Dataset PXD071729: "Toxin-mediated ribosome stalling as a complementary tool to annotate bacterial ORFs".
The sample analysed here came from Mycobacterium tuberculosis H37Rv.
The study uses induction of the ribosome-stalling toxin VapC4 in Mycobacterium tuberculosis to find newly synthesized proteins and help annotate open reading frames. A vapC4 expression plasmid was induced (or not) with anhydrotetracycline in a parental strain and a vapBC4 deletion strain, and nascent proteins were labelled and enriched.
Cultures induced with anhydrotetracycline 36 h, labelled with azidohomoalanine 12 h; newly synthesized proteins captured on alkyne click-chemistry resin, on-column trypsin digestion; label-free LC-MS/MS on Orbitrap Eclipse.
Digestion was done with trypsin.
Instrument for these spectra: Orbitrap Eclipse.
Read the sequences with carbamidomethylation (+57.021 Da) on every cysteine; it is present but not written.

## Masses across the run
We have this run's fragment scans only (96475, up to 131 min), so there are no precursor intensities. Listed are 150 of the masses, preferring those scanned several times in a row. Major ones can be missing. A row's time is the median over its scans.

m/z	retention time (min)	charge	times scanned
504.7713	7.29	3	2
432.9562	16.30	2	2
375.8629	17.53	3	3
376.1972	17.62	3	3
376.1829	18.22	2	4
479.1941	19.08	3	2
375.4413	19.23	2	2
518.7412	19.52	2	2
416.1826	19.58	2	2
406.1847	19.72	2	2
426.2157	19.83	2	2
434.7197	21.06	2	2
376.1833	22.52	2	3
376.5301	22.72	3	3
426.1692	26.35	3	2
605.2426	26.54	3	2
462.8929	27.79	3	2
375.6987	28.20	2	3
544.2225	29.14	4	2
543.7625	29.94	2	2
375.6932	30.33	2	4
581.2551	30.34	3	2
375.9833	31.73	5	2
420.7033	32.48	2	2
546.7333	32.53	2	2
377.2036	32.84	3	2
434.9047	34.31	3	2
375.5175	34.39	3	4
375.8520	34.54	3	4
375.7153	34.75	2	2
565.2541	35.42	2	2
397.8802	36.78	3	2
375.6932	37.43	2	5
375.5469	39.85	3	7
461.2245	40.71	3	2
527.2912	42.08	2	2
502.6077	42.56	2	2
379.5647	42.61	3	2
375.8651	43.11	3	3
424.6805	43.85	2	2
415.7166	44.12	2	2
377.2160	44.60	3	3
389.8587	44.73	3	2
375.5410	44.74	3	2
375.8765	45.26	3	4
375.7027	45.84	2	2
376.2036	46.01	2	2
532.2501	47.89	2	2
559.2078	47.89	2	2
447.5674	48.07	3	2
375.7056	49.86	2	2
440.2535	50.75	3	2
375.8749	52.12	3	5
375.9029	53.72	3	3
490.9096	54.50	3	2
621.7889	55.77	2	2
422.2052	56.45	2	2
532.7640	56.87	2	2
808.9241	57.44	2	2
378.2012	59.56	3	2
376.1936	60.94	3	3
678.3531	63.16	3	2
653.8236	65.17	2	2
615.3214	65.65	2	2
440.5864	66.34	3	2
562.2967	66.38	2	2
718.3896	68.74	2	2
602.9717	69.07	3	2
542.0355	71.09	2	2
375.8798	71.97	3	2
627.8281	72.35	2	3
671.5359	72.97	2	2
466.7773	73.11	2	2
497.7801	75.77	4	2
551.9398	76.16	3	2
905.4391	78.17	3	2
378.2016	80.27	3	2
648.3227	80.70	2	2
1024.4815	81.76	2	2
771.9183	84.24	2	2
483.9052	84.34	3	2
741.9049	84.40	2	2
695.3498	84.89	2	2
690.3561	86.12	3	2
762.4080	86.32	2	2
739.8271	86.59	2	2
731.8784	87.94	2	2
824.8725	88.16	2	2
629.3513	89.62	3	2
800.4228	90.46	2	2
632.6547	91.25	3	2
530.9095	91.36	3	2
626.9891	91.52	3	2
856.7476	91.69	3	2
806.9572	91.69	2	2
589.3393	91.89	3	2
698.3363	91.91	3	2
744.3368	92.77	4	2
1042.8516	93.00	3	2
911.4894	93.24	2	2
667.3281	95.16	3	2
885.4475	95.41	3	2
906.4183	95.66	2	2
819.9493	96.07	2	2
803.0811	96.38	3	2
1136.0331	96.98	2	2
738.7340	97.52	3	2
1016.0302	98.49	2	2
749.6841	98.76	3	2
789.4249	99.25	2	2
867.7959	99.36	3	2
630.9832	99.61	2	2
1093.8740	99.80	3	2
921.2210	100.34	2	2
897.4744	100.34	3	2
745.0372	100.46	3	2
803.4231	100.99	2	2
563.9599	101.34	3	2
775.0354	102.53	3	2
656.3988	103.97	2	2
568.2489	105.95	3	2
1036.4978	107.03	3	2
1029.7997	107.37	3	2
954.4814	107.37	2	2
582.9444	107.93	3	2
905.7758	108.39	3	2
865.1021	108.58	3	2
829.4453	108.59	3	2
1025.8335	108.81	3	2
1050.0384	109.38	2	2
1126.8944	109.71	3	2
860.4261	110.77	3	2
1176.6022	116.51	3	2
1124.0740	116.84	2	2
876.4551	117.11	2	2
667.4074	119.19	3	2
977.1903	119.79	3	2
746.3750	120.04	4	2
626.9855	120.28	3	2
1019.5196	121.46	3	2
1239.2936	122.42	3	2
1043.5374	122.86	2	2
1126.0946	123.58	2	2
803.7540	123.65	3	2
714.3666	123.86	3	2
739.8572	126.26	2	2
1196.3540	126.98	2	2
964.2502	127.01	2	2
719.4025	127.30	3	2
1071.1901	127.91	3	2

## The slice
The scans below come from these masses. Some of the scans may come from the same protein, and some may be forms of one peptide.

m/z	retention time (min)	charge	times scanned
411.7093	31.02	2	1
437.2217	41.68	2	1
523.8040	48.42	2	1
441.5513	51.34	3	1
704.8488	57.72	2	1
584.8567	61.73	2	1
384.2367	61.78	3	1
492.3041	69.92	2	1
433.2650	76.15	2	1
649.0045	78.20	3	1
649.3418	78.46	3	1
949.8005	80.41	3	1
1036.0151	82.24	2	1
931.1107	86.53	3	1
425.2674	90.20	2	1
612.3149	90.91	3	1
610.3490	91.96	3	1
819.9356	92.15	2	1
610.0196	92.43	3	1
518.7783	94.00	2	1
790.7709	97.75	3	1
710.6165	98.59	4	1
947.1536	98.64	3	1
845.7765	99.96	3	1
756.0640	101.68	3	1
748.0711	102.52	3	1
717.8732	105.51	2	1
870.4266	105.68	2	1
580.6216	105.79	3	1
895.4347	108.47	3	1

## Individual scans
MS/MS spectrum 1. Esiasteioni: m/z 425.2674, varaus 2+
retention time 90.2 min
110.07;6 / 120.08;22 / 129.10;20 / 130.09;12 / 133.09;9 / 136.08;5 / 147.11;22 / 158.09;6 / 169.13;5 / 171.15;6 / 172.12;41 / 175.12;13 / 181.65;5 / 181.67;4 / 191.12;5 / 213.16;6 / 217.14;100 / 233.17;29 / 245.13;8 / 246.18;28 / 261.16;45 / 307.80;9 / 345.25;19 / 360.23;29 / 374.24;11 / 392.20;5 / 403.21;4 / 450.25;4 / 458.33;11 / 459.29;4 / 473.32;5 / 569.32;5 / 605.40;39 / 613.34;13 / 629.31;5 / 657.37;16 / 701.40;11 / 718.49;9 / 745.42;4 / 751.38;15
Assigned peaks:
147.11 → y1
246.18 → y2
345.25 → y3
458.33 → y4
605.40 → y5
718.49 → y6
245.13 → b2
392.20 → b3
129.10 → y1-H2O
130.09 → y1-NH3
217.14 → a2
213.16 → internal IV
233.17 → internal IF-CO
261.16 → internal IF
360.23 → internal FIV
374.24 → internal IFI
473.32 → internal IFIV
120.08 → F immonium
Suggested sequence: MIFIVVK
Match confidence: 99%
Alternatives: n/a
From: Conserved protein (Rv1117, O06569)

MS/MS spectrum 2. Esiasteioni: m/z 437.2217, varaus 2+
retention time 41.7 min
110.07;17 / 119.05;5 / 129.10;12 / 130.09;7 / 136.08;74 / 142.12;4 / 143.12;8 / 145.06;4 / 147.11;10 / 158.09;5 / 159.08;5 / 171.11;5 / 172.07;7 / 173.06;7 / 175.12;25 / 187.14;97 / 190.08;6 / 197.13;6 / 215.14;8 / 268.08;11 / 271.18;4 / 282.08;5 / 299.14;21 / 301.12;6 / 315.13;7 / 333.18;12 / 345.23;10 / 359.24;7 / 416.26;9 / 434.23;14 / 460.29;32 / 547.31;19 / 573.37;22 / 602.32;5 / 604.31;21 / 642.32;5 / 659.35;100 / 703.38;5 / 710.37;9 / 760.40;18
Assigned peaks:
147.11 → y1
333.18 → y3
434.23 → y4
547.31 → y5
710.37 → y6
129.10 → y1-H2O
130.09 → y1-NH3
299.14 → a2
136.08 → Y immonium
Suggested sequence: YYLTGEK
Match confidence: 99%
Alternatives: n/a
From: Probable enoyl-CoA hydratase EchA7 (Enoyl hydrase) (Unsaturated acyl-CoA hydratase) (Crotonase) (echA7, P71540)

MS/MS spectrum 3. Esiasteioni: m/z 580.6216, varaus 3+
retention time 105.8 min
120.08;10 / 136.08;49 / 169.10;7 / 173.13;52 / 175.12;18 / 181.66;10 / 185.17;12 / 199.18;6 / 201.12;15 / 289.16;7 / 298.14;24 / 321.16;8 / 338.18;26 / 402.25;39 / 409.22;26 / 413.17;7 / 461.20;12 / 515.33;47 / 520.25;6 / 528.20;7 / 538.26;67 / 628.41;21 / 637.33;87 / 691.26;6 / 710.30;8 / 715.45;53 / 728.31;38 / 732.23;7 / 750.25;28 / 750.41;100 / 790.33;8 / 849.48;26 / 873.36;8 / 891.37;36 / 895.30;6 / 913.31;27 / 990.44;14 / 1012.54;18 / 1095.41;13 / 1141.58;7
Assigned peaks:
175.12 → y1
409.22 → y3
538.26 → y4
637.33 → y5
750.41 → y6
849.48 → y7
1012.54 → y8
1141.58 → y9
201.12 → b2
728.31 → b7
891.37 → b8
990.44 → b9
520.25 → y4-H2O
298.14 → b3-H2O
413.17 → b4-H2O
710.30 → b7-H2O
873.36 → b8-H2O
173.13 → a2
169.10 → internal PA
461.20 → internal PAEY
120.08 → F immonium
136.08 → Y immonium
Suggested sequence: SLDDPAEYVLVESFR
Match confidence: 99%
Alternatives: n/a
From: Conserved protein (Rv1117, O06569)
Likely co-fragmented peptide: M(ox)PCTEDYLSLILNR (3+), giving y2 289.16, y3 402.25, y4 515.33, y5 628.41, y6 715.45, b6 750.25, b7 913.31

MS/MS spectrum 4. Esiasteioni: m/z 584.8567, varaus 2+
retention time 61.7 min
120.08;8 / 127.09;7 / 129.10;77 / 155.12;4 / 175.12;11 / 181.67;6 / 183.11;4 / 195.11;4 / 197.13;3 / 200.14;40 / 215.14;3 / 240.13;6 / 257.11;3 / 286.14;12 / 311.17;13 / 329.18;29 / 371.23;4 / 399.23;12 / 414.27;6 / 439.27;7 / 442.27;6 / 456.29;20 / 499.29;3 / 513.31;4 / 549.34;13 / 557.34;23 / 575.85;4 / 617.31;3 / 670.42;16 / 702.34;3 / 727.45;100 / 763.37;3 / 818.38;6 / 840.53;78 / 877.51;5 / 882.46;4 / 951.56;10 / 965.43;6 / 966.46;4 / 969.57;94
Assigned peaks:
175.12 → y1
456.29 → y4
557.34 → y5
670.42 → y6
727.45 → y7
840.53 → y8
969.57 → y9
549.34 → y10++
200.14 → b2
329.18 → b3
442.27 → b4
499.29 → b5
439.27 → y4-NH3
951.56 → y9-H2O
183.11 → b2-NH3
311.17 → b3-H2O
414.27 → a4
575.85 → prec-H2O++
197.13 → internal LT-H2O
215.14 → internal LT
371.23 → internal KEL
Suggested sequence: AKELGLTPLAR
Match confidence: 99%
Alternatives: n/a
From: Probable beta-ketoacyl CoA thiolase FadA3 (fadA3, O53422)

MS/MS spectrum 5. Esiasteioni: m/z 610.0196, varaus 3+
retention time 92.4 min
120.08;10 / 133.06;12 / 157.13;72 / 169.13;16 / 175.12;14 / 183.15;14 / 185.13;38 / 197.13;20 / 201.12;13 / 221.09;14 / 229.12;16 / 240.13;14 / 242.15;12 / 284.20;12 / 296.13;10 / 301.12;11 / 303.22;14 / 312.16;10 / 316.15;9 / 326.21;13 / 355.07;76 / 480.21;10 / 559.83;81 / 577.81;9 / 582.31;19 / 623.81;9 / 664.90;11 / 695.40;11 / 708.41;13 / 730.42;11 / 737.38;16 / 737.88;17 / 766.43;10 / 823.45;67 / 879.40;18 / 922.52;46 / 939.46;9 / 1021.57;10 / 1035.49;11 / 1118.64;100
Assigned peaks:
175.12 → y1
582.31 → y5
695.40 → y6
766.43 → y7
823.45 → y8
922.52 → y9
1118.64 → y11
559.83 → y11++
664.90 → y13++
708.41 → y14++
185.13 → b2
284.20 → b3
157.13 → a2
169.13 → internal PV-CO
197.13 → internal PV
201.12 → internal VE-CO
229.12 → internal VE
242.15 → internal GAI
316.15 → internal VES
Suggested sequence: AIVESPLPVVGAINGHVR
Match confidence: 99%
Alternatives: n/a
From: Probable enoyl-CoA hydratase EchA7 (Enoyl hydrase) (Unsaturated acyl-CoA hydratase) (Crotonase) (echA7, P71540)

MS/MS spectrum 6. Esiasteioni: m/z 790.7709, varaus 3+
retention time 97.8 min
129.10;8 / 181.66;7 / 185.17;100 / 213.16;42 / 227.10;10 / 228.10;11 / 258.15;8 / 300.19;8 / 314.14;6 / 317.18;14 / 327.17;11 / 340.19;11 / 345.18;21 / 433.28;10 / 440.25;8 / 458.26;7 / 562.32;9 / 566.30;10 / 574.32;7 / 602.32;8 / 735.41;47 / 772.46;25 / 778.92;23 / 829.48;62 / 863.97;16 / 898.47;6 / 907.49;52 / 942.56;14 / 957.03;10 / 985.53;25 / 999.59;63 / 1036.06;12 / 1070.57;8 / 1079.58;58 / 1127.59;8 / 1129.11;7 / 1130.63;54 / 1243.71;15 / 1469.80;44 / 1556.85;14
Assigned peaks:
433.28 → y4
562.32 → y5
772.46 → y7
829.48 → y8
942.56 → y9
999.59 → y10
1130.63 → y11
1243.71 → y12
1469.80 → y14
735.41 → y14++
1556.85 → y15
778.92 → y15++
863.97 → y17++
907.49 → y18++
957.03 → y19++
985.53 → y20++
1036.06 → y21++
1079.58 → y22++
1129.11 → y23++
213.16 → b2
300.19 → b3
458.26 → b5
1127.59 → b12
129.10 → y1-H2O
1070.57 → y22-H2O++
440.25 → b5-H2O
185.17 → a2
227.10 → internal PE
258.15 → internal TGV
314.14 → internal SPE
340.19 → internal PEI
345.18 → internal VSTG
Suggested sequence: IVSTGVSGLSPEIMGLGPIEASKK
Match confidence: 99%
Alternatives: n/a
From: Probable beta-ketoacyl CoA thiolase FadA3 (fadA3, O53422)

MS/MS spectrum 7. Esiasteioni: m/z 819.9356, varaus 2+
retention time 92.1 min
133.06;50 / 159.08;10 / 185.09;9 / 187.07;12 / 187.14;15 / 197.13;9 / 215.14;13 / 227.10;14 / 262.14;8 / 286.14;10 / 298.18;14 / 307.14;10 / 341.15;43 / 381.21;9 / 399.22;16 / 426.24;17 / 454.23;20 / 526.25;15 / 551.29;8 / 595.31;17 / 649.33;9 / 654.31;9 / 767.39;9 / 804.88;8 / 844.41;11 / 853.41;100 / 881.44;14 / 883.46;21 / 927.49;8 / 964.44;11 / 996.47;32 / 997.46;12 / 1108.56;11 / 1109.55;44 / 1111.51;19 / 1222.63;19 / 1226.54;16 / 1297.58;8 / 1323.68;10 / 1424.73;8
Assigned peaks:
262.14 → y2
526.25 → y4
654.31 → y5
767.39 → y6
881.44 → y7
996.47 → y8
1109.55 → y9
1222.63 → y10
1323.68 → y11
1424.73 → y12
215.14 → b2
197.13 → b2-H2O
298.18 → b3-H2O
399.22 → b4-H2O
187.14 → a2
Suggested sequence: ITTTLLN(deam)NLQTYDK
Match confidence: 95%
Alternatives: n/a
From: Probable beta-ketoacyl CoA thiolase FadA3 (fadA3, O53422)

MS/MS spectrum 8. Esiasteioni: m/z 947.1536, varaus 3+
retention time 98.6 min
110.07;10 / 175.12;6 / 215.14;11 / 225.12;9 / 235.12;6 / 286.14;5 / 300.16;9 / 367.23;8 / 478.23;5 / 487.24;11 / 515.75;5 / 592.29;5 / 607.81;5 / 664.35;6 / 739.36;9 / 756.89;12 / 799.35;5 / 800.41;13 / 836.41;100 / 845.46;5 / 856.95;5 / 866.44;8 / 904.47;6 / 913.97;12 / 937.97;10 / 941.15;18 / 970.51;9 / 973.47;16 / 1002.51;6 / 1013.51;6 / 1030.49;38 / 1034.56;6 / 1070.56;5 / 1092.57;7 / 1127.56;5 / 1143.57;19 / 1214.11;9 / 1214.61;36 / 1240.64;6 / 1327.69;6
Assigned peaks:
175.12 → y1
592.29 → y6
739.36 → y7
836.41 → y8
973.47 → y9
487.24 → y9++
1030.49 → y10
515.75 → y10++
1143.57 → y11
1214.61 → y12
607.81 → y12++
800.41 → y17++
856.95 → y18++
913.97 → y19++
970.51 → y20++
1034.56 → y21++
1214.11 → y24++
866.44 → y26+++
300.16 → b3
1013.51 → b9
1127.56 → b10
1240.64 → b11
1327.69 → b12
664.35 → b12++
756.89 → b15++
1002.51 → b20++
478.23 → y9-H2O++
225.12 → b2-H2O
215.14 → a2
941.15 → prec-H2O+++
235.12 → internal HP
286.14 → internal GID
110.07 → H immonium
Suggested sequence: ELGIDEDKLNISGGAIALGHPFGMTGAR
Match confidence: 99%
Alternatives: n/a
From: Probable beta-ketoacyl CoA thiolase FadA3 (fadA3, O53422)

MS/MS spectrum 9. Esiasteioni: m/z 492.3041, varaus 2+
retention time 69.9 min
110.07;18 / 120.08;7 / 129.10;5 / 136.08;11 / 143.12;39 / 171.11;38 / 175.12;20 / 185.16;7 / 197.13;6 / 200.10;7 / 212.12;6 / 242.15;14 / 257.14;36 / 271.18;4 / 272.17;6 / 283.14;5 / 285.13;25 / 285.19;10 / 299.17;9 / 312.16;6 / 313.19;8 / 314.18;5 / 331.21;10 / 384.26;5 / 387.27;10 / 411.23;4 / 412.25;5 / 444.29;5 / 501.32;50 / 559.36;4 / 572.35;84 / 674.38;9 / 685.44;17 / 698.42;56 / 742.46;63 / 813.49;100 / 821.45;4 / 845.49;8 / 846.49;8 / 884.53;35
Assigned peaks:
175.12 → y1
331.21 → y3
444.29 → y4
501.32 → y5
572.35 → y6
685.44 → y7
742.46 → y8
813.49 → y9
884.53 → y10
171.11 → b2
242.15 → b3
299.17 → b4
412.25 → b5
314.18 → y3-NH3
143.12 → a2
271.18 → a4
384.26 → a5
200.10 → internal AAG
313.19 → internal AAGL
Suggested sequence: VAAGLAGLGVR
Match confidence: 99%
Alternatives: n/a
From: Uncharacterized protein Rv1549 (Rv1549, P9WLU5) (or a close relative)

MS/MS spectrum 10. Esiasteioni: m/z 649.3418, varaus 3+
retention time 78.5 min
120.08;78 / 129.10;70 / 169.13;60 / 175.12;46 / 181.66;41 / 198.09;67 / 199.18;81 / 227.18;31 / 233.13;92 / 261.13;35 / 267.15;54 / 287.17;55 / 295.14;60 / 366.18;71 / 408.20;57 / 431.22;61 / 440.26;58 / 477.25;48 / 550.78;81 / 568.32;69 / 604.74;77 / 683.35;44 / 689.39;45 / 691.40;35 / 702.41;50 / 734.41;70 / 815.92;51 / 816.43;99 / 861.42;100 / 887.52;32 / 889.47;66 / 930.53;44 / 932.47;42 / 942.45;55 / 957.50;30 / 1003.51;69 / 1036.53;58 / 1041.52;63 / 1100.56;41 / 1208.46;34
Assigned peaks:
175.12 → y1
440.26 → y4
568.32 → y6
683.35 → y7
942.45 → y9
1041.52 → y10
815.92 → y15++
198.09 → b3-H2O
Suggested sequence: ASGVPIEHIVCVDGAPPAR isolated at M+1
Match confidence: 90%
Alternatives: n/a
From: Uncharacterized protein Rv1549 (Rv1549, P9WLU5) (or a close relative)

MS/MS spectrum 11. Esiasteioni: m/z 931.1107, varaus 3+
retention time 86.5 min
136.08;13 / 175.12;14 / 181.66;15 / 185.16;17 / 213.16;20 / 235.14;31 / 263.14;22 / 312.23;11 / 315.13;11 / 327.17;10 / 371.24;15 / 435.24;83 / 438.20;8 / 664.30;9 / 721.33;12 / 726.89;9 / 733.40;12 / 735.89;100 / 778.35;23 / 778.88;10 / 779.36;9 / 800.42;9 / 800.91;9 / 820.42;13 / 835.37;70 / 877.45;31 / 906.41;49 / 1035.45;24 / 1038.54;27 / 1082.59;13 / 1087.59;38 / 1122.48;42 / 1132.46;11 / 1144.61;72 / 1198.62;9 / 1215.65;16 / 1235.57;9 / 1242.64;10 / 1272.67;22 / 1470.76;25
Assigned peaks:
175.12 → y1
435.24 → y3
664.30 → y6
721.33 → y7
778.35 → y8
835.37 → y9
906.41 → y10
1035.45 → y11
1122.48 → y12
1235.57 → y13
213.16 → b2
312.23 → b3
1082.59 → b11
1242.64 → b12
778.88 → b16++
185.16 → a2
315.13 → internal AGAD
136.08 → Y immonium
Suggested sequence: LVVLGHTGGTFCAGADLSEAGGGGGDPYR
Match confidence: 99%
Alternatives: n/a
From: Probable enoyl-CoA hydratase EchA7 (Enoyl hydrase) (Unsaturated acyl-CoA hydratase) (Crotonase) (echA7, P71540)
Likely co-fragmented peptide: YVEPTGAGPLGSGTGFPVR (2+), giving b2 263.14, y3 371.24, y7 733.40, y9 877.45, y11 1087.59, y12 1144.61, y13 1215.65, y14 1272.67

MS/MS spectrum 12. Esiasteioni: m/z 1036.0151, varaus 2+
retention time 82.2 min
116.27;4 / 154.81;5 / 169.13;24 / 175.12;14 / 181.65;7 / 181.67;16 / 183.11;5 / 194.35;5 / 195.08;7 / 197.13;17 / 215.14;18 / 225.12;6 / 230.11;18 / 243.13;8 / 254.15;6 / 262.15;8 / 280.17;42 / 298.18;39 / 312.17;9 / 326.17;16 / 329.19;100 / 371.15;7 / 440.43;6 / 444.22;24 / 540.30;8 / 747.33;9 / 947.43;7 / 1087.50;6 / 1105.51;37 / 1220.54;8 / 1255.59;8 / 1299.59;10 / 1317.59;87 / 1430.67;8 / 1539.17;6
Assigned peaks:
175.12 → y1
329.19 → y3
444.22 → y4
747.33 → y7
947.43 → y9
1105.51 → y11
1220.54 → y12
1317.59 → y13
1430.67 → y14
243.13 → b2
540.30 → b5
312.17 → y3-NH3
1087.50 → y11-H2O
1299.59 → y13-H2O
225.12 → b2-H2O
326.17 → b3-H2O
215.14 → a2
169.13 → internal PV-CO
197.13 → internal PV
280.17 → internal TPV-H2O
298.18 → internal TPV
371.15 → internal PDGT
Suggested sequence: EITPVTLPDGTTVSTDDGPR
Match confidence: 99%
Alternatives: n/a
From: Probable beta-ketoacyl CoA thiolase FadA3 (fadA3, O53422)

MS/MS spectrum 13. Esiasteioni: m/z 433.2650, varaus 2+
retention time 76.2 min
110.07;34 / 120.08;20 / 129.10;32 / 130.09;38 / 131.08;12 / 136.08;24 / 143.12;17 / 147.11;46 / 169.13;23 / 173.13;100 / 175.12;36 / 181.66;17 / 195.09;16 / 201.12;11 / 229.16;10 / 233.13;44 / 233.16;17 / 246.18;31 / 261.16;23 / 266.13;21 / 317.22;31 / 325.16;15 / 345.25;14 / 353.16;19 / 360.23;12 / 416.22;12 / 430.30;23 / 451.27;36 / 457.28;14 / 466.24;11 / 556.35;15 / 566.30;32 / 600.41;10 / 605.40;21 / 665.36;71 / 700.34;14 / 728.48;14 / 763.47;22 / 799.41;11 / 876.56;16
Against scan 1, this peptide measures about 16.00 Da heavier. The peaks in common include scan 1's y1, y2, y3 and y5.
Assigned peaks:
147.11 → y1
246.18 → y2
345.25 → y3
605.40 → y5
129.10 → y1-H2O
130.09 → y1-NH3
229.16 → y2-NH3
457.28 → b4-CH4SO
556.35 → b5-CH4SO
233.13 → a2
360.23 → internal FIV
120.08 → F immonium
Suggested sequence: M(ox)IFIVVK
Match confidence: 99%
Alternatives: n/a
From: Conserved protein (Rv1117, O06569)
Likely co-fragmented peptide: ASAGHIYAVIGLK (3+), giving y3 317.22, y4 430.30, y6 600.41, b7 700.34, y7 763.47, y8 876.56

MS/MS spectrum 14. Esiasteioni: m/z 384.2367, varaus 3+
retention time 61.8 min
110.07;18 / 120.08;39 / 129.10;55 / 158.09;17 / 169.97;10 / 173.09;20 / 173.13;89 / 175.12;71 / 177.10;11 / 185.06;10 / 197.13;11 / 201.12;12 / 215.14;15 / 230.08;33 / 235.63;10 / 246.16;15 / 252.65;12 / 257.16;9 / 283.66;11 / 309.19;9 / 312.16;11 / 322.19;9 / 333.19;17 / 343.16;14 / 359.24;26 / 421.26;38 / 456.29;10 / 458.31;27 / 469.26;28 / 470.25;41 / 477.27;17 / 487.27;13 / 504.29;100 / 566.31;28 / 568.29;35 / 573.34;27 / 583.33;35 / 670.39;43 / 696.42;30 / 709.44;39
Compared with scan 4, the neutral mass is about 18.01 Da lighter. The peaks in common include that scan's y1 and y4. Shifted by that mass: that scan's y7 to 709.44.
Assigned peaks:
175.12 → y1
246.16 → y2
359.24 → y3
456.29 → y4
709.44 → y7
158.09 → y1-NH3
312.16 → b3-NH3
Suggested sequence: AKELGLT(-h2o)PLAR
Match confidence: 80%
Alternatives: n/a
From: Probable beta-ketoacyl CoA thiolase FadA3 (fadA3, O53422), if the peptide is right

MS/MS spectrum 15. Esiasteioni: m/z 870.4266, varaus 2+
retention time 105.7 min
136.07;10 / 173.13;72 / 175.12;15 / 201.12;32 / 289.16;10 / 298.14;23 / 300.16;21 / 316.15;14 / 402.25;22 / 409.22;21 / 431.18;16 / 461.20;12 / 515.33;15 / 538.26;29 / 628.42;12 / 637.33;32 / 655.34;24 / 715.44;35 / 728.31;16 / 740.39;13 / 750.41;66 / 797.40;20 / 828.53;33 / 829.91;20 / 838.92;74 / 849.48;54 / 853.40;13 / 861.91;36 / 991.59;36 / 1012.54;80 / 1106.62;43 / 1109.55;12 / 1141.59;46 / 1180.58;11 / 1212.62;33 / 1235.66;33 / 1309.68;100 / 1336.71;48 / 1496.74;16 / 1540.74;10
Same neutral mass as scan 3, in a different charge state and at about the same time. Shared peaks include scan 3's y1, y3, y4, y5, y6, y7, y8 and y9.
Assigned peaks:
175.12 → y1
409.22 → y3
538.26 → y4
637.33 → y5
750.41 → y6
849.48 → y7
1012.54 → y8
1141.59 → y9
1212.62 → y10
1309.68 → y11
655.34 → y11++
201.12 → b2
316.15 → b3
431.18 → b4
728.31 → b7
298.14 → b3-H2O
173.13 → a2
861.91 → prec-NH3++
461.20 → internal PAEY
136.07 → Y immonium
Suggested sequence: SLDDPAEYVLVESFR
Match confidence: 99%
Alternatives: n/a
From: Conserved protein (Rv1117, O06569)
Likely co-fragmented peptide: M(ox)PCTEDYLSLILNR (2+), giving y2 289.16, y3 402.25, y4 515.33, y5 628.42, y6 715.44, y7 828.53, y8 991.59, y9 1106.62, y10 1235.66, y11 1336.71, y12 1496.74

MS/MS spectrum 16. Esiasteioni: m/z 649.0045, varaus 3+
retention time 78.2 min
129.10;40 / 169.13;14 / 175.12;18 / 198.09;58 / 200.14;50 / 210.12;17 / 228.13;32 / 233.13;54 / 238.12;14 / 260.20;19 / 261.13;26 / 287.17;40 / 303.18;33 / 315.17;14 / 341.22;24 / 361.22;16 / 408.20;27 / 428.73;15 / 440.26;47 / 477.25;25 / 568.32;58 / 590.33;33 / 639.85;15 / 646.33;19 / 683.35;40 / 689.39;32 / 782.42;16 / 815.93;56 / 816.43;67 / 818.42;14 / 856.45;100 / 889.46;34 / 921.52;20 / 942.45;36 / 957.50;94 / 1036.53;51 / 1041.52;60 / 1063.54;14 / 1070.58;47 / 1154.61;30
Assigned peaks:
175.12 → y1
440.26 → y4
568.32 → y6
683.35 → y7
782.42 → y8
942.45 → y9
1041.52 → y10
1154.61 → y11
646.33 → y12++
815.93 → y15++
315.17 → b4
856.45 → y16-H2O++
198.09 → b3-H2O
287.17 → a4
477.25 → internal PIEH
590.33 → internal PIEHI
816.43 → y15++ isotope
Suggested sequence: ASGVPIEHIVCVDGAPPAR
Match confidence: 99%
Alternatives: n/a
From: Uncharacterized protein Rv1549 (Rv1549, P9WLU5) (or a close relative)

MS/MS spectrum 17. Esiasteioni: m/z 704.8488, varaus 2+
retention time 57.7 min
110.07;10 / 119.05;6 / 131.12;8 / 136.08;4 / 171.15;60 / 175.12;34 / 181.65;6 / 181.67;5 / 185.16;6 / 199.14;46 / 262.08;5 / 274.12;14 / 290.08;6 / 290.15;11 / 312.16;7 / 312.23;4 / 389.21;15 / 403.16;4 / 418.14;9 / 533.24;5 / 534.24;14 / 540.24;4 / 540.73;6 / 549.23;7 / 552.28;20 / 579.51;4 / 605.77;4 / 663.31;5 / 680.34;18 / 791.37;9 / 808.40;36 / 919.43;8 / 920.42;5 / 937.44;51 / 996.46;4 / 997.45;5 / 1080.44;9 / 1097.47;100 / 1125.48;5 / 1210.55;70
Assigned peaks:
175.12 → y1
290.15 → y2
389.21 → y3
552.28 → y4
680.34 → y5
808.40 → y6
937.44 → y7
1097.47 → y8
549.23 → y8++
1210.55 → y9
605.77 → y9++
199.14 → b2
312.23 → b3
663.31 → y5-NH3
791.37 → y6-NH3
919.43 → y7-H2O
920.42 → y7-NH3
1080.44 → y8-NH3
540.24 → y8-H2O++
540.73 → y8-NH3++
171.15 → a2
262.08 → internal CE-CO
274.12 → internal IC
290.08 → internal CE
403.16 → internal ICE
418.14 → internal CEQ
136.08 → Y immonium
Suggested sequence: VVICEQQYVDR
Match confidence: 99%
Alternatives: n/a
From: Uncharacterized protein Rv1549 (Rv1549, P9WLU5) (or a close relative)

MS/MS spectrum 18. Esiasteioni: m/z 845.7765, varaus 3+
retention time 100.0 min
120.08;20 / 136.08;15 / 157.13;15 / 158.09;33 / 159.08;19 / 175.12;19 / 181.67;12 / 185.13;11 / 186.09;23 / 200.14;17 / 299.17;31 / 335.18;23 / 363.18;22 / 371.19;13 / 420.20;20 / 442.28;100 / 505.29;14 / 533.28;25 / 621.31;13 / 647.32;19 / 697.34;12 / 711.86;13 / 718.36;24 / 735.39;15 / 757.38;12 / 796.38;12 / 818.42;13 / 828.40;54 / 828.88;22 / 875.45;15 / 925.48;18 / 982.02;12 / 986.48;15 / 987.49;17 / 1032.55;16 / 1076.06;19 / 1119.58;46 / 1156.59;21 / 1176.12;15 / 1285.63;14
Assigned peaks:
175.12 → y1
442.28 → y4
757.38 → y7
986.48 → y10
1156.59 → y12
875.45 → y17++
186.09 → b2
299.17 → b3
158.09 → a2
987.49 → y10 isotope
Suggested sequence: NALSSTLVSQLHQGLSAAEADPAVR
Match confidence: 90%
Alternatives: n/a
From: Probable enoyl-CoA hydratase EchA7 (Enoyl hydrase) (Unsaturated acyl-CoA hydratase) (Crotonase) (echA7, P71540)

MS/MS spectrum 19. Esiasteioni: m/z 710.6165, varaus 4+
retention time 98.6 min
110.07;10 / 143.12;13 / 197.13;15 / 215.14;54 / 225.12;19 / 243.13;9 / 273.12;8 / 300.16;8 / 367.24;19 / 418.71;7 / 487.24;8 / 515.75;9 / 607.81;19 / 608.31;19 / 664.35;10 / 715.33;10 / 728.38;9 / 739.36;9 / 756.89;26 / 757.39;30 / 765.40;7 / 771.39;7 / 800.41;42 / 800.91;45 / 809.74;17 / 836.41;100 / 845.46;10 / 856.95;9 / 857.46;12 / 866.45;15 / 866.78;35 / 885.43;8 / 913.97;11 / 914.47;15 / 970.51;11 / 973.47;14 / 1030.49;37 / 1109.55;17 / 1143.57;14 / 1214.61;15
Same neutral mass as scan 8, at another charge and at about the same time. The peaks in common include that scan's y11, y12, y12++, y17++, y18++, y19++, y20++ and y26+++.
Assigned peaks:
739.36 → y7
836.41 → y8
418.71 → y8++
973.47 → y9
487.24 → y9++
1030.49 → y10
515.75 → y10++
1143.57 → y11
1214.61 → y12
607.81 → y12++
728.38 → y15++
800.41 → y17++
856.95 → y18++
913.97 → y19++
970.51 → y20++
809.74 → y24+++
866.45 → y26+++
243.13 → b2
300.16 → b3
225.12 → b2-H2O
1109.55 → b10-H2O
215.14 → a2
273.12 → internal SGGA
110.07 → H immonium
608.31 → y12++ isotope
800.91 → y17++ isotope
857.46 → y18++ isotope
866.78 → y26+++ isotope
914.47 → y19++ isotope
Suggested sequence: ELGIDEDKLNISGGAIALGHPFGMTGAR
Match confidence: 99%
Alternatives: n/a
From: Probable beta-ketoacyl CoA thiolase FadA3 (fadA3, O53422)

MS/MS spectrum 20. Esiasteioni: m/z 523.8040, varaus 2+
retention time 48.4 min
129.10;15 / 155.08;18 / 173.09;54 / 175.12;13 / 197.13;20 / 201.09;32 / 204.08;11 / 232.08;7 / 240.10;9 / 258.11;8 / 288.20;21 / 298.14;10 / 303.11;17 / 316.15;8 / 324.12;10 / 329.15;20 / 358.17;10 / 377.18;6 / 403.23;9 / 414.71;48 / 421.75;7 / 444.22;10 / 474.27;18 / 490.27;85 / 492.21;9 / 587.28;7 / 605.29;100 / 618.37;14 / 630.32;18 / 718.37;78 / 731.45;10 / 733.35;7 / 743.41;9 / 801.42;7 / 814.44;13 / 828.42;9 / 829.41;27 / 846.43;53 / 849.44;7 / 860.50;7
Assigned peaks:
175.12 → y1
618.37 → y5
731.45 → y6
860.50 → y7
474.27 → y8++
316.15 → b3
421.75 → y7-H2O++
298.14 → b3-H2O
Suggested sequence: VSELKPAFR
Match confidence: 98%
Alternatives: n/a
From: Probable beta-ketoacyl CoA thiolase FadA3 (fadA3, O53422)

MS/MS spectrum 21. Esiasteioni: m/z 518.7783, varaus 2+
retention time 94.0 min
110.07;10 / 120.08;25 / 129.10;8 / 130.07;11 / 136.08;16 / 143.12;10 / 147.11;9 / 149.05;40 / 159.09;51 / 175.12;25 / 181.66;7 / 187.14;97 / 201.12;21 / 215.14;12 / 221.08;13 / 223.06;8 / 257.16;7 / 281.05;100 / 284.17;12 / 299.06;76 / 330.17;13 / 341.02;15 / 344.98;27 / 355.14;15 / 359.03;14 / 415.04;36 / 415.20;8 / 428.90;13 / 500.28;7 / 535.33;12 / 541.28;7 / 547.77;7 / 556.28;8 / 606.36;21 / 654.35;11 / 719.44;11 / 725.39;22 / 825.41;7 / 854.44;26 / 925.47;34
Assigned peaks:
147.11 → y1
535.33 → y4
606.36 → y5
719.44 → y6
129.10 → y1-H2O
257.16 → y2-H2O
120.08 → F immonium
Suggested sequence: EGMLAFLQK
Match confidence: 90%
Alternatives: n/a
From: Probable enoyl-CoA hydratase EchA7 (Enoyl hydrase) (Unsaturated acyl-CoA hydratase) (Crotonase) (echA7, P71540)
Likely co-fragmented peptide: TLDLWAEALQEHK (3+), giving b2 215.14, y2 284.17, b3 330.17, y4 541.28, y5 654.35, y6 725.39, y7 854.44, y8 925.47

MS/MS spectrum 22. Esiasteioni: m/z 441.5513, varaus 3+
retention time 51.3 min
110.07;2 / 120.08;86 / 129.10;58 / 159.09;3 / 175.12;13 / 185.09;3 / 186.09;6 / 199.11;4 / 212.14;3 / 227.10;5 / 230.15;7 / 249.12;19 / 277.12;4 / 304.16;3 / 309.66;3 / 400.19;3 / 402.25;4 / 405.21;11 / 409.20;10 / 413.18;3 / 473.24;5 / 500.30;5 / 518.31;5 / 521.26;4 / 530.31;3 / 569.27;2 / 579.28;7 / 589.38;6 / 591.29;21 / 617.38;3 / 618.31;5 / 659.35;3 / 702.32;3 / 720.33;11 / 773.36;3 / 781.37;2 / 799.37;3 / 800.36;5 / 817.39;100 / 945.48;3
Assigned peaks:
175.12 → y1
304.16 → y2
405.21 → y3
591.29 → y4
720.33 → y5
817.39 → y6
409.20 → y6++
945.48 → y7
473.24 → y7++
277.12 → b2
702.32 → y5-H2O
799.37 → y6-H2O
800.36 → y6-NH3
400.19 → y6-H2O++
579.28 → y9-H2O++
249.12 → a2
199.11 → internal PE-CO
212.14 → internal TK-H2O
227.10 → internal PE
230.15 → internal TK
413.18 → internal PEW
120.08 → F immonium
159.09 → W immonium
Suggested sequence: FETKPEWTER
Match confidence: 99%
Alternatives: n/a
From: Conserved protein (Rv1117, O06569)
Likely co-fragmented peptide: RFLTVSPSSEAK (3+), giving b4 518.31, y5 521.26, b5 617.38, y6 618.31

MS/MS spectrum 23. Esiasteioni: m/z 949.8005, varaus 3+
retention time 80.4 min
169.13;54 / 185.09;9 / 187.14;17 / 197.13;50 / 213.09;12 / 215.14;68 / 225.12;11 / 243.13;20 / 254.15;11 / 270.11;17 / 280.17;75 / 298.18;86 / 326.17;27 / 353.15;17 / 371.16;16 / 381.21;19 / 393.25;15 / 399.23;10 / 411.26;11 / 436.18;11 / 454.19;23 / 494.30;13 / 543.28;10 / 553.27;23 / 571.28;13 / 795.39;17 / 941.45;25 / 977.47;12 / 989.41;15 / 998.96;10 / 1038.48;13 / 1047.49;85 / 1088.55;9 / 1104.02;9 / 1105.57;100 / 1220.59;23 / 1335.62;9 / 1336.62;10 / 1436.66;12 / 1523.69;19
Compared with scan 12, the neutral mass is about 776.36 Da heavier. Shared peaks include that scan's b2. Moved by the same mass: that scan's y3 to 1105.57 (y10 here), y4 to 1220.59 (y11 here), y7 to 1523.69 (y14 here).
Assigned peaks:
795.39 → y7
1105.57 → y10
1220.59 → y11
1335.62 → y12
1436.66 → y13
1523.69 → y14
941.45 → y18++
998.96 → y19++
1047.49 → y20++
243.13 → b2
1088.55 → y10-NH3
1038.48 → y20-H2O++
225.12 → b2-H2O
326.17 → b3-H2O
215.14 → a2
169.13 → internal PV-CO
185.09 → internal PD-CO
197.13 → internal PV
213.09 → internal PD
270.11 → internal PDG
280.17 → internal TPV-H2O
298.18 → internal TPV
371.16 → internal PDGT
399.23 → internal TPVT
411.26 → internal ITPV
571.28 → internal PDGTTV
1336.62 → y12 isotope
Suggested sequence: EITPVTLPDGTTVSTDDGPRPGTTYEK
Match confidence: 90%
Alternatives: n/a
From: Probable beta-ketoacyl CoA thiolase FadA3 (fadA3, O53422)

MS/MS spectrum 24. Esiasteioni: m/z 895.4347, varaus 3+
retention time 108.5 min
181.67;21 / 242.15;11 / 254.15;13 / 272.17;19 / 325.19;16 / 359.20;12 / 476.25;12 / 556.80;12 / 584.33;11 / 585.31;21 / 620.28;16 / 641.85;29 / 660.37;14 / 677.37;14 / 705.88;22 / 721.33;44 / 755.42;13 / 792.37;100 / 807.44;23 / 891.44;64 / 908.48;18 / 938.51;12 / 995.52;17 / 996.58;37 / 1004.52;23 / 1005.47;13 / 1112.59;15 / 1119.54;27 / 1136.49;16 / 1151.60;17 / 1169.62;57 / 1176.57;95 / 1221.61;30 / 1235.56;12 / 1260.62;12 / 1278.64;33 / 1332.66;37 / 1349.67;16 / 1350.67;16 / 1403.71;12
Assigned peaks:
476.25 → y4
660.37 → y6
807.44 → y7
908.48 → y8
995.52 → y9
1221.61 → y11
1278.64 → y12
1349.67 → y13
1136.49 → b12
1235.56 → b13
1260.62 → y12-H2O
325.19 → internal VAGP
1350.67 → y13 isotope
Suggested sequence: AGGFGLVGACDMVVAGPESTFALTEAR isolated at M+1
Match confidence: 90%
Alternatives: n/a
From: Probable enoyl-CoA hydratase EchA7 (Enoyl hydrase) (Unsaturated acyl-CoA hydratase) (Crotonase) (echA7, P71540)

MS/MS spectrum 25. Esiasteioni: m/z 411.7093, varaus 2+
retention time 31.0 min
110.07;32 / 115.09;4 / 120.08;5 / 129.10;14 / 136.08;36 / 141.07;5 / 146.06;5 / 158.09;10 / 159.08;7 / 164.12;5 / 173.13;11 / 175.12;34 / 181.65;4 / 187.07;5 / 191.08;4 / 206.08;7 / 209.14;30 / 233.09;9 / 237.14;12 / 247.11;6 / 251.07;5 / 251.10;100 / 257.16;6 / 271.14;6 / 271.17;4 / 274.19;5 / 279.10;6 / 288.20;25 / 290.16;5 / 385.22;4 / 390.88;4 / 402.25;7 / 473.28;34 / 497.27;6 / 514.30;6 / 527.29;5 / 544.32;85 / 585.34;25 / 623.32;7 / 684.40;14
Assigned peaks:
175.12 → y1
274.19 → y2
402.25 → y3
473.28 → y4
544.32 → y5
279.10 → b2
158.09 → y1-NH3
257.16 → y2-NH3
385.22 → y3-NH3
527.29 → y5-NH3
251.10 → a2
271.14 → internal AAQ
136.08 → Y immonium
Suggested sequence: DYAAQVR
Match confidence: 99%
Alternatives: n/a
From: Uncharacterized protein Rv1549 (Rv1549, P9WLU5) (or a close relative)

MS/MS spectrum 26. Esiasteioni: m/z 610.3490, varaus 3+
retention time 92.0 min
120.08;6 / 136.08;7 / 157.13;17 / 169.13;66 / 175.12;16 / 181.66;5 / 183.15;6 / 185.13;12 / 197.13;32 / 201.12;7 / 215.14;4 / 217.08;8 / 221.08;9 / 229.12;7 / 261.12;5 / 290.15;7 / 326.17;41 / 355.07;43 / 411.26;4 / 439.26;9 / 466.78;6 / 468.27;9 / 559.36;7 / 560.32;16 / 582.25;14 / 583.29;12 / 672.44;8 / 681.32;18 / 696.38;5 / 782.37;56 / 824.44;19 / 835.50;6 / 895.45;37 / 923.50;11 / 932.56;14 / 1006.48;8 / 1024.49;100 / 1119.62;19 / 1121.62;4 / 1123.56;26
Against scan 5, this peptide measures about 0.99 Da heavier. Recurring here: that scan's b2 and y1. Moved by the same mass: that scan's y5 to 583.29, y6 to 696.38, y8 to 824.44, y9 to 923.50, y11 to 1119.62.
Assigned peaks:
175.12 → y1
468.27 → y4
583.29 → y5
696.38 → y6
824.44 → y8
923.50 → y9
1119.62 → y11
560.32 → y11++
185.13 → b2
157.13 → a2
Suggested sequence: AIVESPLPVVGAIN(deam)GHVR
Match confidence: 90%
Alternatives: n/a
From: Probable enoyl-CoA hydratase EchA7 (Enoyl hydrase) (Unsaturated acyl-CoA hydratase) (Crotonase) (echA7, P71540)

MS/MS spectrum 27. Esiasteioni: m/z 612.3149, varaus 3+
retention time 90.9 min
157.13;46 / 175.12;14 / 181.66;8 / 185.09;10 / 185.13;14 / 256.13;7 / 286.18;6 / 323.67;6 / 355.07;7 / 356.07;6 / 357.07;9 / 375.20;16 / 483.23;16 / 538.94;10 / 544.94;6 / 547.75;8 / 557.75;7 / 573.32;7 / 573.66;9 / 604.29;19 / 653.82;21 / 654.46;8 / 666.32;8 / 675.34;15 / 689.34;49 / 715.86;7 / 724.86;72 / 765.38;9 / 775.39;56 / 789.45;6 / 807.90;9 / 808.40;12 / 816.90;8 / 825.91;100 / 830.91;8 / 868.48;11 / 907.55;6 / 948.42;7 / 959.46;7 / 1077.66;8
Assigned peaks:
175.12 → y1
375.20 → y3
323.67 → y5++
483.23 → y8++
547.75 → y9++
604.29 → y10++
653.82 → y11++
689.34 → y12++
724.86 → y13++
775.39 → y14++
825.91 → y15++
185.13 → b2
286.18 → b3
830.91 → b16++
948.42 → y8-NH3
715.86 → y13-H2O++
816.90 → y15-H2O++
157.13 → a2
Suggested sequence: ALTTAAVLEGFDRDAER
Match confidence: 99%
Alternatives: n/a
From: Probable enoyl-CoA hydratase EchA7 (Enoyl hydrase) (Unsaturated acyl-CoA hydratase) (Crotonase) (echA7, P71540)

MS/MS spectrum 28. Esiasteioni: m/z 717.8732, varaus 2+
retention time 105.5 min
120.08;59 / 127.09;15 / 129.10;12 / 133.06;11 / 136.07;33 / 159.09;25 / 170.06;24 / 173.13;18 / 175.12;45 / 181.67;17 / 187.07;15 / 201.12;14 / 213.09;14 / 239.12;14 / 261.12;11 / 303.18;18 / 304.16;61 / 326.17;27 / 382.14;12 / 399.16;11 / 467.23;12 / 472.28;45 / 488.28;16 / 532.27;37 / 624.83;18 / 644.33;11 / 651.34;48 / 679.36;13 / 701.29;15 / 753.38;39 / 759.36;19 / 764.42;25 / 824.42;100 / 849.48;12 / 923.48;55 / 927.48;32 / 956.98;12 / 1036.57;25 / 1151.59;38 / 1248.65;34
Assigned peaks:
175.12 → y1
753.38 → y7
824.42 → y8
923.48 → y9
1036.57 → y10
1151.59 → y11
1248.65 → y12
624.83 → y12++
399.16 → b3
213.09 → internal PD
326.17 → internal PDL
120.08 → F immonium
159.09 → W immonium
Suggested sequence: WPDLVASFTAATR
Match confidence: 99%
Alternatives: n/a
From: Conserved protein (Rv1117, O06569)

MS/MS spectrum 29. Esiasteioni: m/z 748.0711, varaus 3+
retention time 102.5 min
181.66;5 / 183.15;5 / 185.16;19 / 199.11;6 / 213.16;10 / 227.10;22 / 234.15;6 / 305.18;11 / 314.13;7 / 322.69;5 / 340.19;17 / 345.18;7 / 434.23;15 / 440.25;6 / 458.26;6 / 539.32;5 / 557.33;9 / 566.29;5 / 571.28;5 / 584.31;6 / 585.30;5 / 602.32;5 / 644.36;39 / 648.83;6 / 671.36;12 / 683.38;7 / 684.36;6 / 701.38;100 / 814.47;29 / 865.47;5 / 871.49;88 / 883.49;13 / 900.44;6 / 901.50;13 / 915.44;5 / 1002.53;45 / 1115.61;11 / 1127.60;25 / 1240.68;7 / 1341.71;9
Against scan 6, this peptide measures about 128.10 Da lighter. The peaks in common include scan 6's b2, b5 and b12. Shifted by that mass: scan 6's y4 to 305.18 (y3 here), y5 to 434.23 (y4 here), y10 to 871.49 (y9 here), y11 to 1002.53 (y10 here), y12 to 1115.61 (y11 here).
Assigned peaks:
234.15 → y2
305.18 → y3
434.23 → y4
322.69 → y6++
871.49 → y9
1002.53 → y10
1115.61 → y11
1341.71 → y13
671.36 → y13++
213.16 → b2
458.26 → b5
557.33 → b6
644.36 → b7
701.38 → b8
814.47 → b9
901.50 → b10
1127.60 → b12
1240.68 → b13
440.25 → b5-H2O
539.32 → b6-H2O
683.38 → b8-H2O
883.49 → b10-H2O
185.16 → a2
199.11 → internal PE-CO
227.10 → internal PE
314.13 → internal SPE
340.19 → internal PEI
345.18 → internal VSTG
Suggested sequence: IVSTGVSGLSPEIMGLGPIEASK
Match confidence: 99%
Alternatives: n/a
From: Probable beta-ketoacyl CoA thiolase FadA3 (fadA3, O53422)

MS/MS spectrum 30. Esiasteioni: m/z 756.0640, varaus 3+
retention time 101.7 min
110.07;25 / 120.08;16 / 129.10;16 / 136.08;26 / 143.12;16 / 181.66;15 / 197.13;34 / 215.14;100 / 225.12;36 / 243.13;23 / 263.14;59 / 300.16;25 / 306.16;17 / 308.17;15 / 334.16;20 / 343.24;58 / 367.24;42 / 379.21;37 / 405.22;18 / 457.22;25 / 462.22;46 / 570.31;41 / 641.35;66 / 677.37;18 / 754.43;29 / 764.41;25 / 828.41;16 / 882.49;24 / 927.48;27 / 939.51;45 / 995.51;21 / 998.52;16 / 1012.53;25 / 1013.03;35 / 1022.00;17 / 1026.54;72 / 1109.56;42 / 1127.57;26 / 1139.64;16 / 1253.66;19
Against scan 19, this peptide measures about 573.27 Da lighter. The peaks in common include scan 19's b2 and b3. Moved by the same mass: scan 19's y8 to 263.14 (y2 here), y10 to 457.22 (y4 here), y11 to 570.31 (y5 here), y12 to 641.35 (y6 here).
Assigned peaks:
263.14 → y2
457.22 → y4
570.31 → y5
641.35 → y6
754.43 → y7
882.49 → y9
939.51 → y10
1026.54 → y11
1139.64 → y12
1253.66 → y13
927.48 → y18++
1012.53 → y20++
243.13 → b2
300.16 → b3
1127.57 → b10
225.12 → b2-H2O
995.51 → b9-H2O
1109.56 → b10-H2O
215.14 → a2
308.17 → internal LGH
379.21 → internal ALGH
110.07 → H immonium
120.08 → F immonium
1013.03 → y20++ isotope
Suggested sequence: ELGIDEDKLNISGGAIALGHPF
Match confidence: 99%
Alternatives: n/a
From: Probable beta-ketoacyl CoA thiolase FadA3 (fadA3, O53422)

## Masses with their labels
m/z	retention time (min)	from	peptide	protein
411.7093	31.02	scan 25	DYAAQVR	Rv1549 (or a close relative)
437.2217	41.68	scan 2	YYLTGEK	echA7
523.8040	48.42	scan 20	VSELKPAFR	fadA3
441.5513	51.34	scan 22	FETKPEWTER	Conserved protein (O06569)
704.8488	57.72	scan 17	VVICEQQYVDR	Rv1549 (or a close relative)
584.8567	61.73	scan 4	AKELGLTPLAR	fadA3
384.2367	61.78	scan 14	AKELGLT(-h2o)PLAR (uncertain)	fadA3, if the peptide is right
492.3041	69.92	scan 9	VAAGLAGLGVR	Rv1549 (or a close relative)
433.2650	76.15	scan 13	M(ox)IFIVVK	Conserved protein (O06569)
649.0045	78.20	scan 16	ASGVPIEHIVCVDGAPPAR	Rv1549 (or a close relative)
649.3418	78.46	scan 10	ASGVPIEHIVCVDGAPPAR isolated at M+1	Rv1549 (or a close relative)
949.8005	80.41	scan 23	EITPVTLPDGTTVSTDDGPRPGTTYEK	fadA3
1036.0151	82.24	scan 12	EITPVTLPDGTTVSTDDGPR	fadA3
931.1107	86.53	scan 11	LVVLGHTGGTFCAGADLSEAGGGGGDPYR	echA7
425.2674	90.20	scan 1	MIFIVVK	Conserved protein (O06569)
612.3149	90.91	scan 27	ALTTAAVLEGFDRDAER	echA7
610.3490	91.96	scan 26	AIVESPLPVVGAIN(deam)GHVR	echA7
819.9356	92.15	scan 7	ITTTLLN(deam)NLQTYDK	fadA3
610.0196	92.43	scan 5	AIVESPLPVVGAINGHVR	echA7
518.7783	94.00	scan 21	EGMLAFLQK	echA7
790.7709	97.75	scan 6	IVSTGVSGLSPEIMGLGPIEASKK	fadA3
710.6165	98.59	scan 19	ELGIDEDKLNISGGAIALGHPFGMTGAR	fadA3
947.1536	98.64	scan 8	ELGIDEDKLNISGGAIALGHPFGMTGAR	fadA3
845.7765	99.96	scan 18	NALSSTLVSQLHQGLSAAEADPAVR	echA7
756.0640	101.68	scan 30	ELGIDEDKLNISGGAIALGHPF	fadA3
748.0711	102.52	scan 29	IVSTGVSGLSPEIMGLGPIEASK	fadA3
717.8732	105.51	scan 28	WPDLVASFTAATR	Conserved protein (O06569)
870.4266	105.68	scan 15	SLDDPAEYVLVESFR	Conserved protein (O06569)
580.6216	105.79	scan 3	SLDDPAEYVLVESFR	Conserved protein (O06569)
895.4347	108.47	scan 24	AGGFGLVGACDMVVAGPESTFALTEAR isolated at M+1	echA7

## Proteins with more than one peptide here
- Scans 1, 3, 13, 15, 22 and 28: 4 peptides of Conserved protein (Rv1117, O06569). These scans cover residues 1-30 and 43-57 of its 107 residues.
- Scans 2, 5, 11, 18, 21, 24, 26 and 27: 7 peptides of Probable enoyl-CoA hydratase EchA7 (Enoyl hydrase) (Unsaturated acyl-CoA hydratase) (Crotonase) (echA7, P71540). These scans cover residues 29-82, 97-141, 165-171, 214-230 and 246-254 of its 269 residues.
- Scans 4, 6, 7, 8, 12, 19, 20, 23, 29 and 30: 9 peptides of Probable beta-ketoacyl CoA thiolase FadA3 (fadA3, O53422). These scans cover residues 213-248, 276-310 and 341-382 of its 405 residues. Scan 14 may belong here too.
- Scans 9, 10, 16, 17 and 25: 4 peptides of Uncharacterized protein Rv1549 (Rv1549, P9WLU5). These scans cover residues 72-78, 80-90, 142-152 and 155-173 of its 175 residues. Each could also come from a close relative.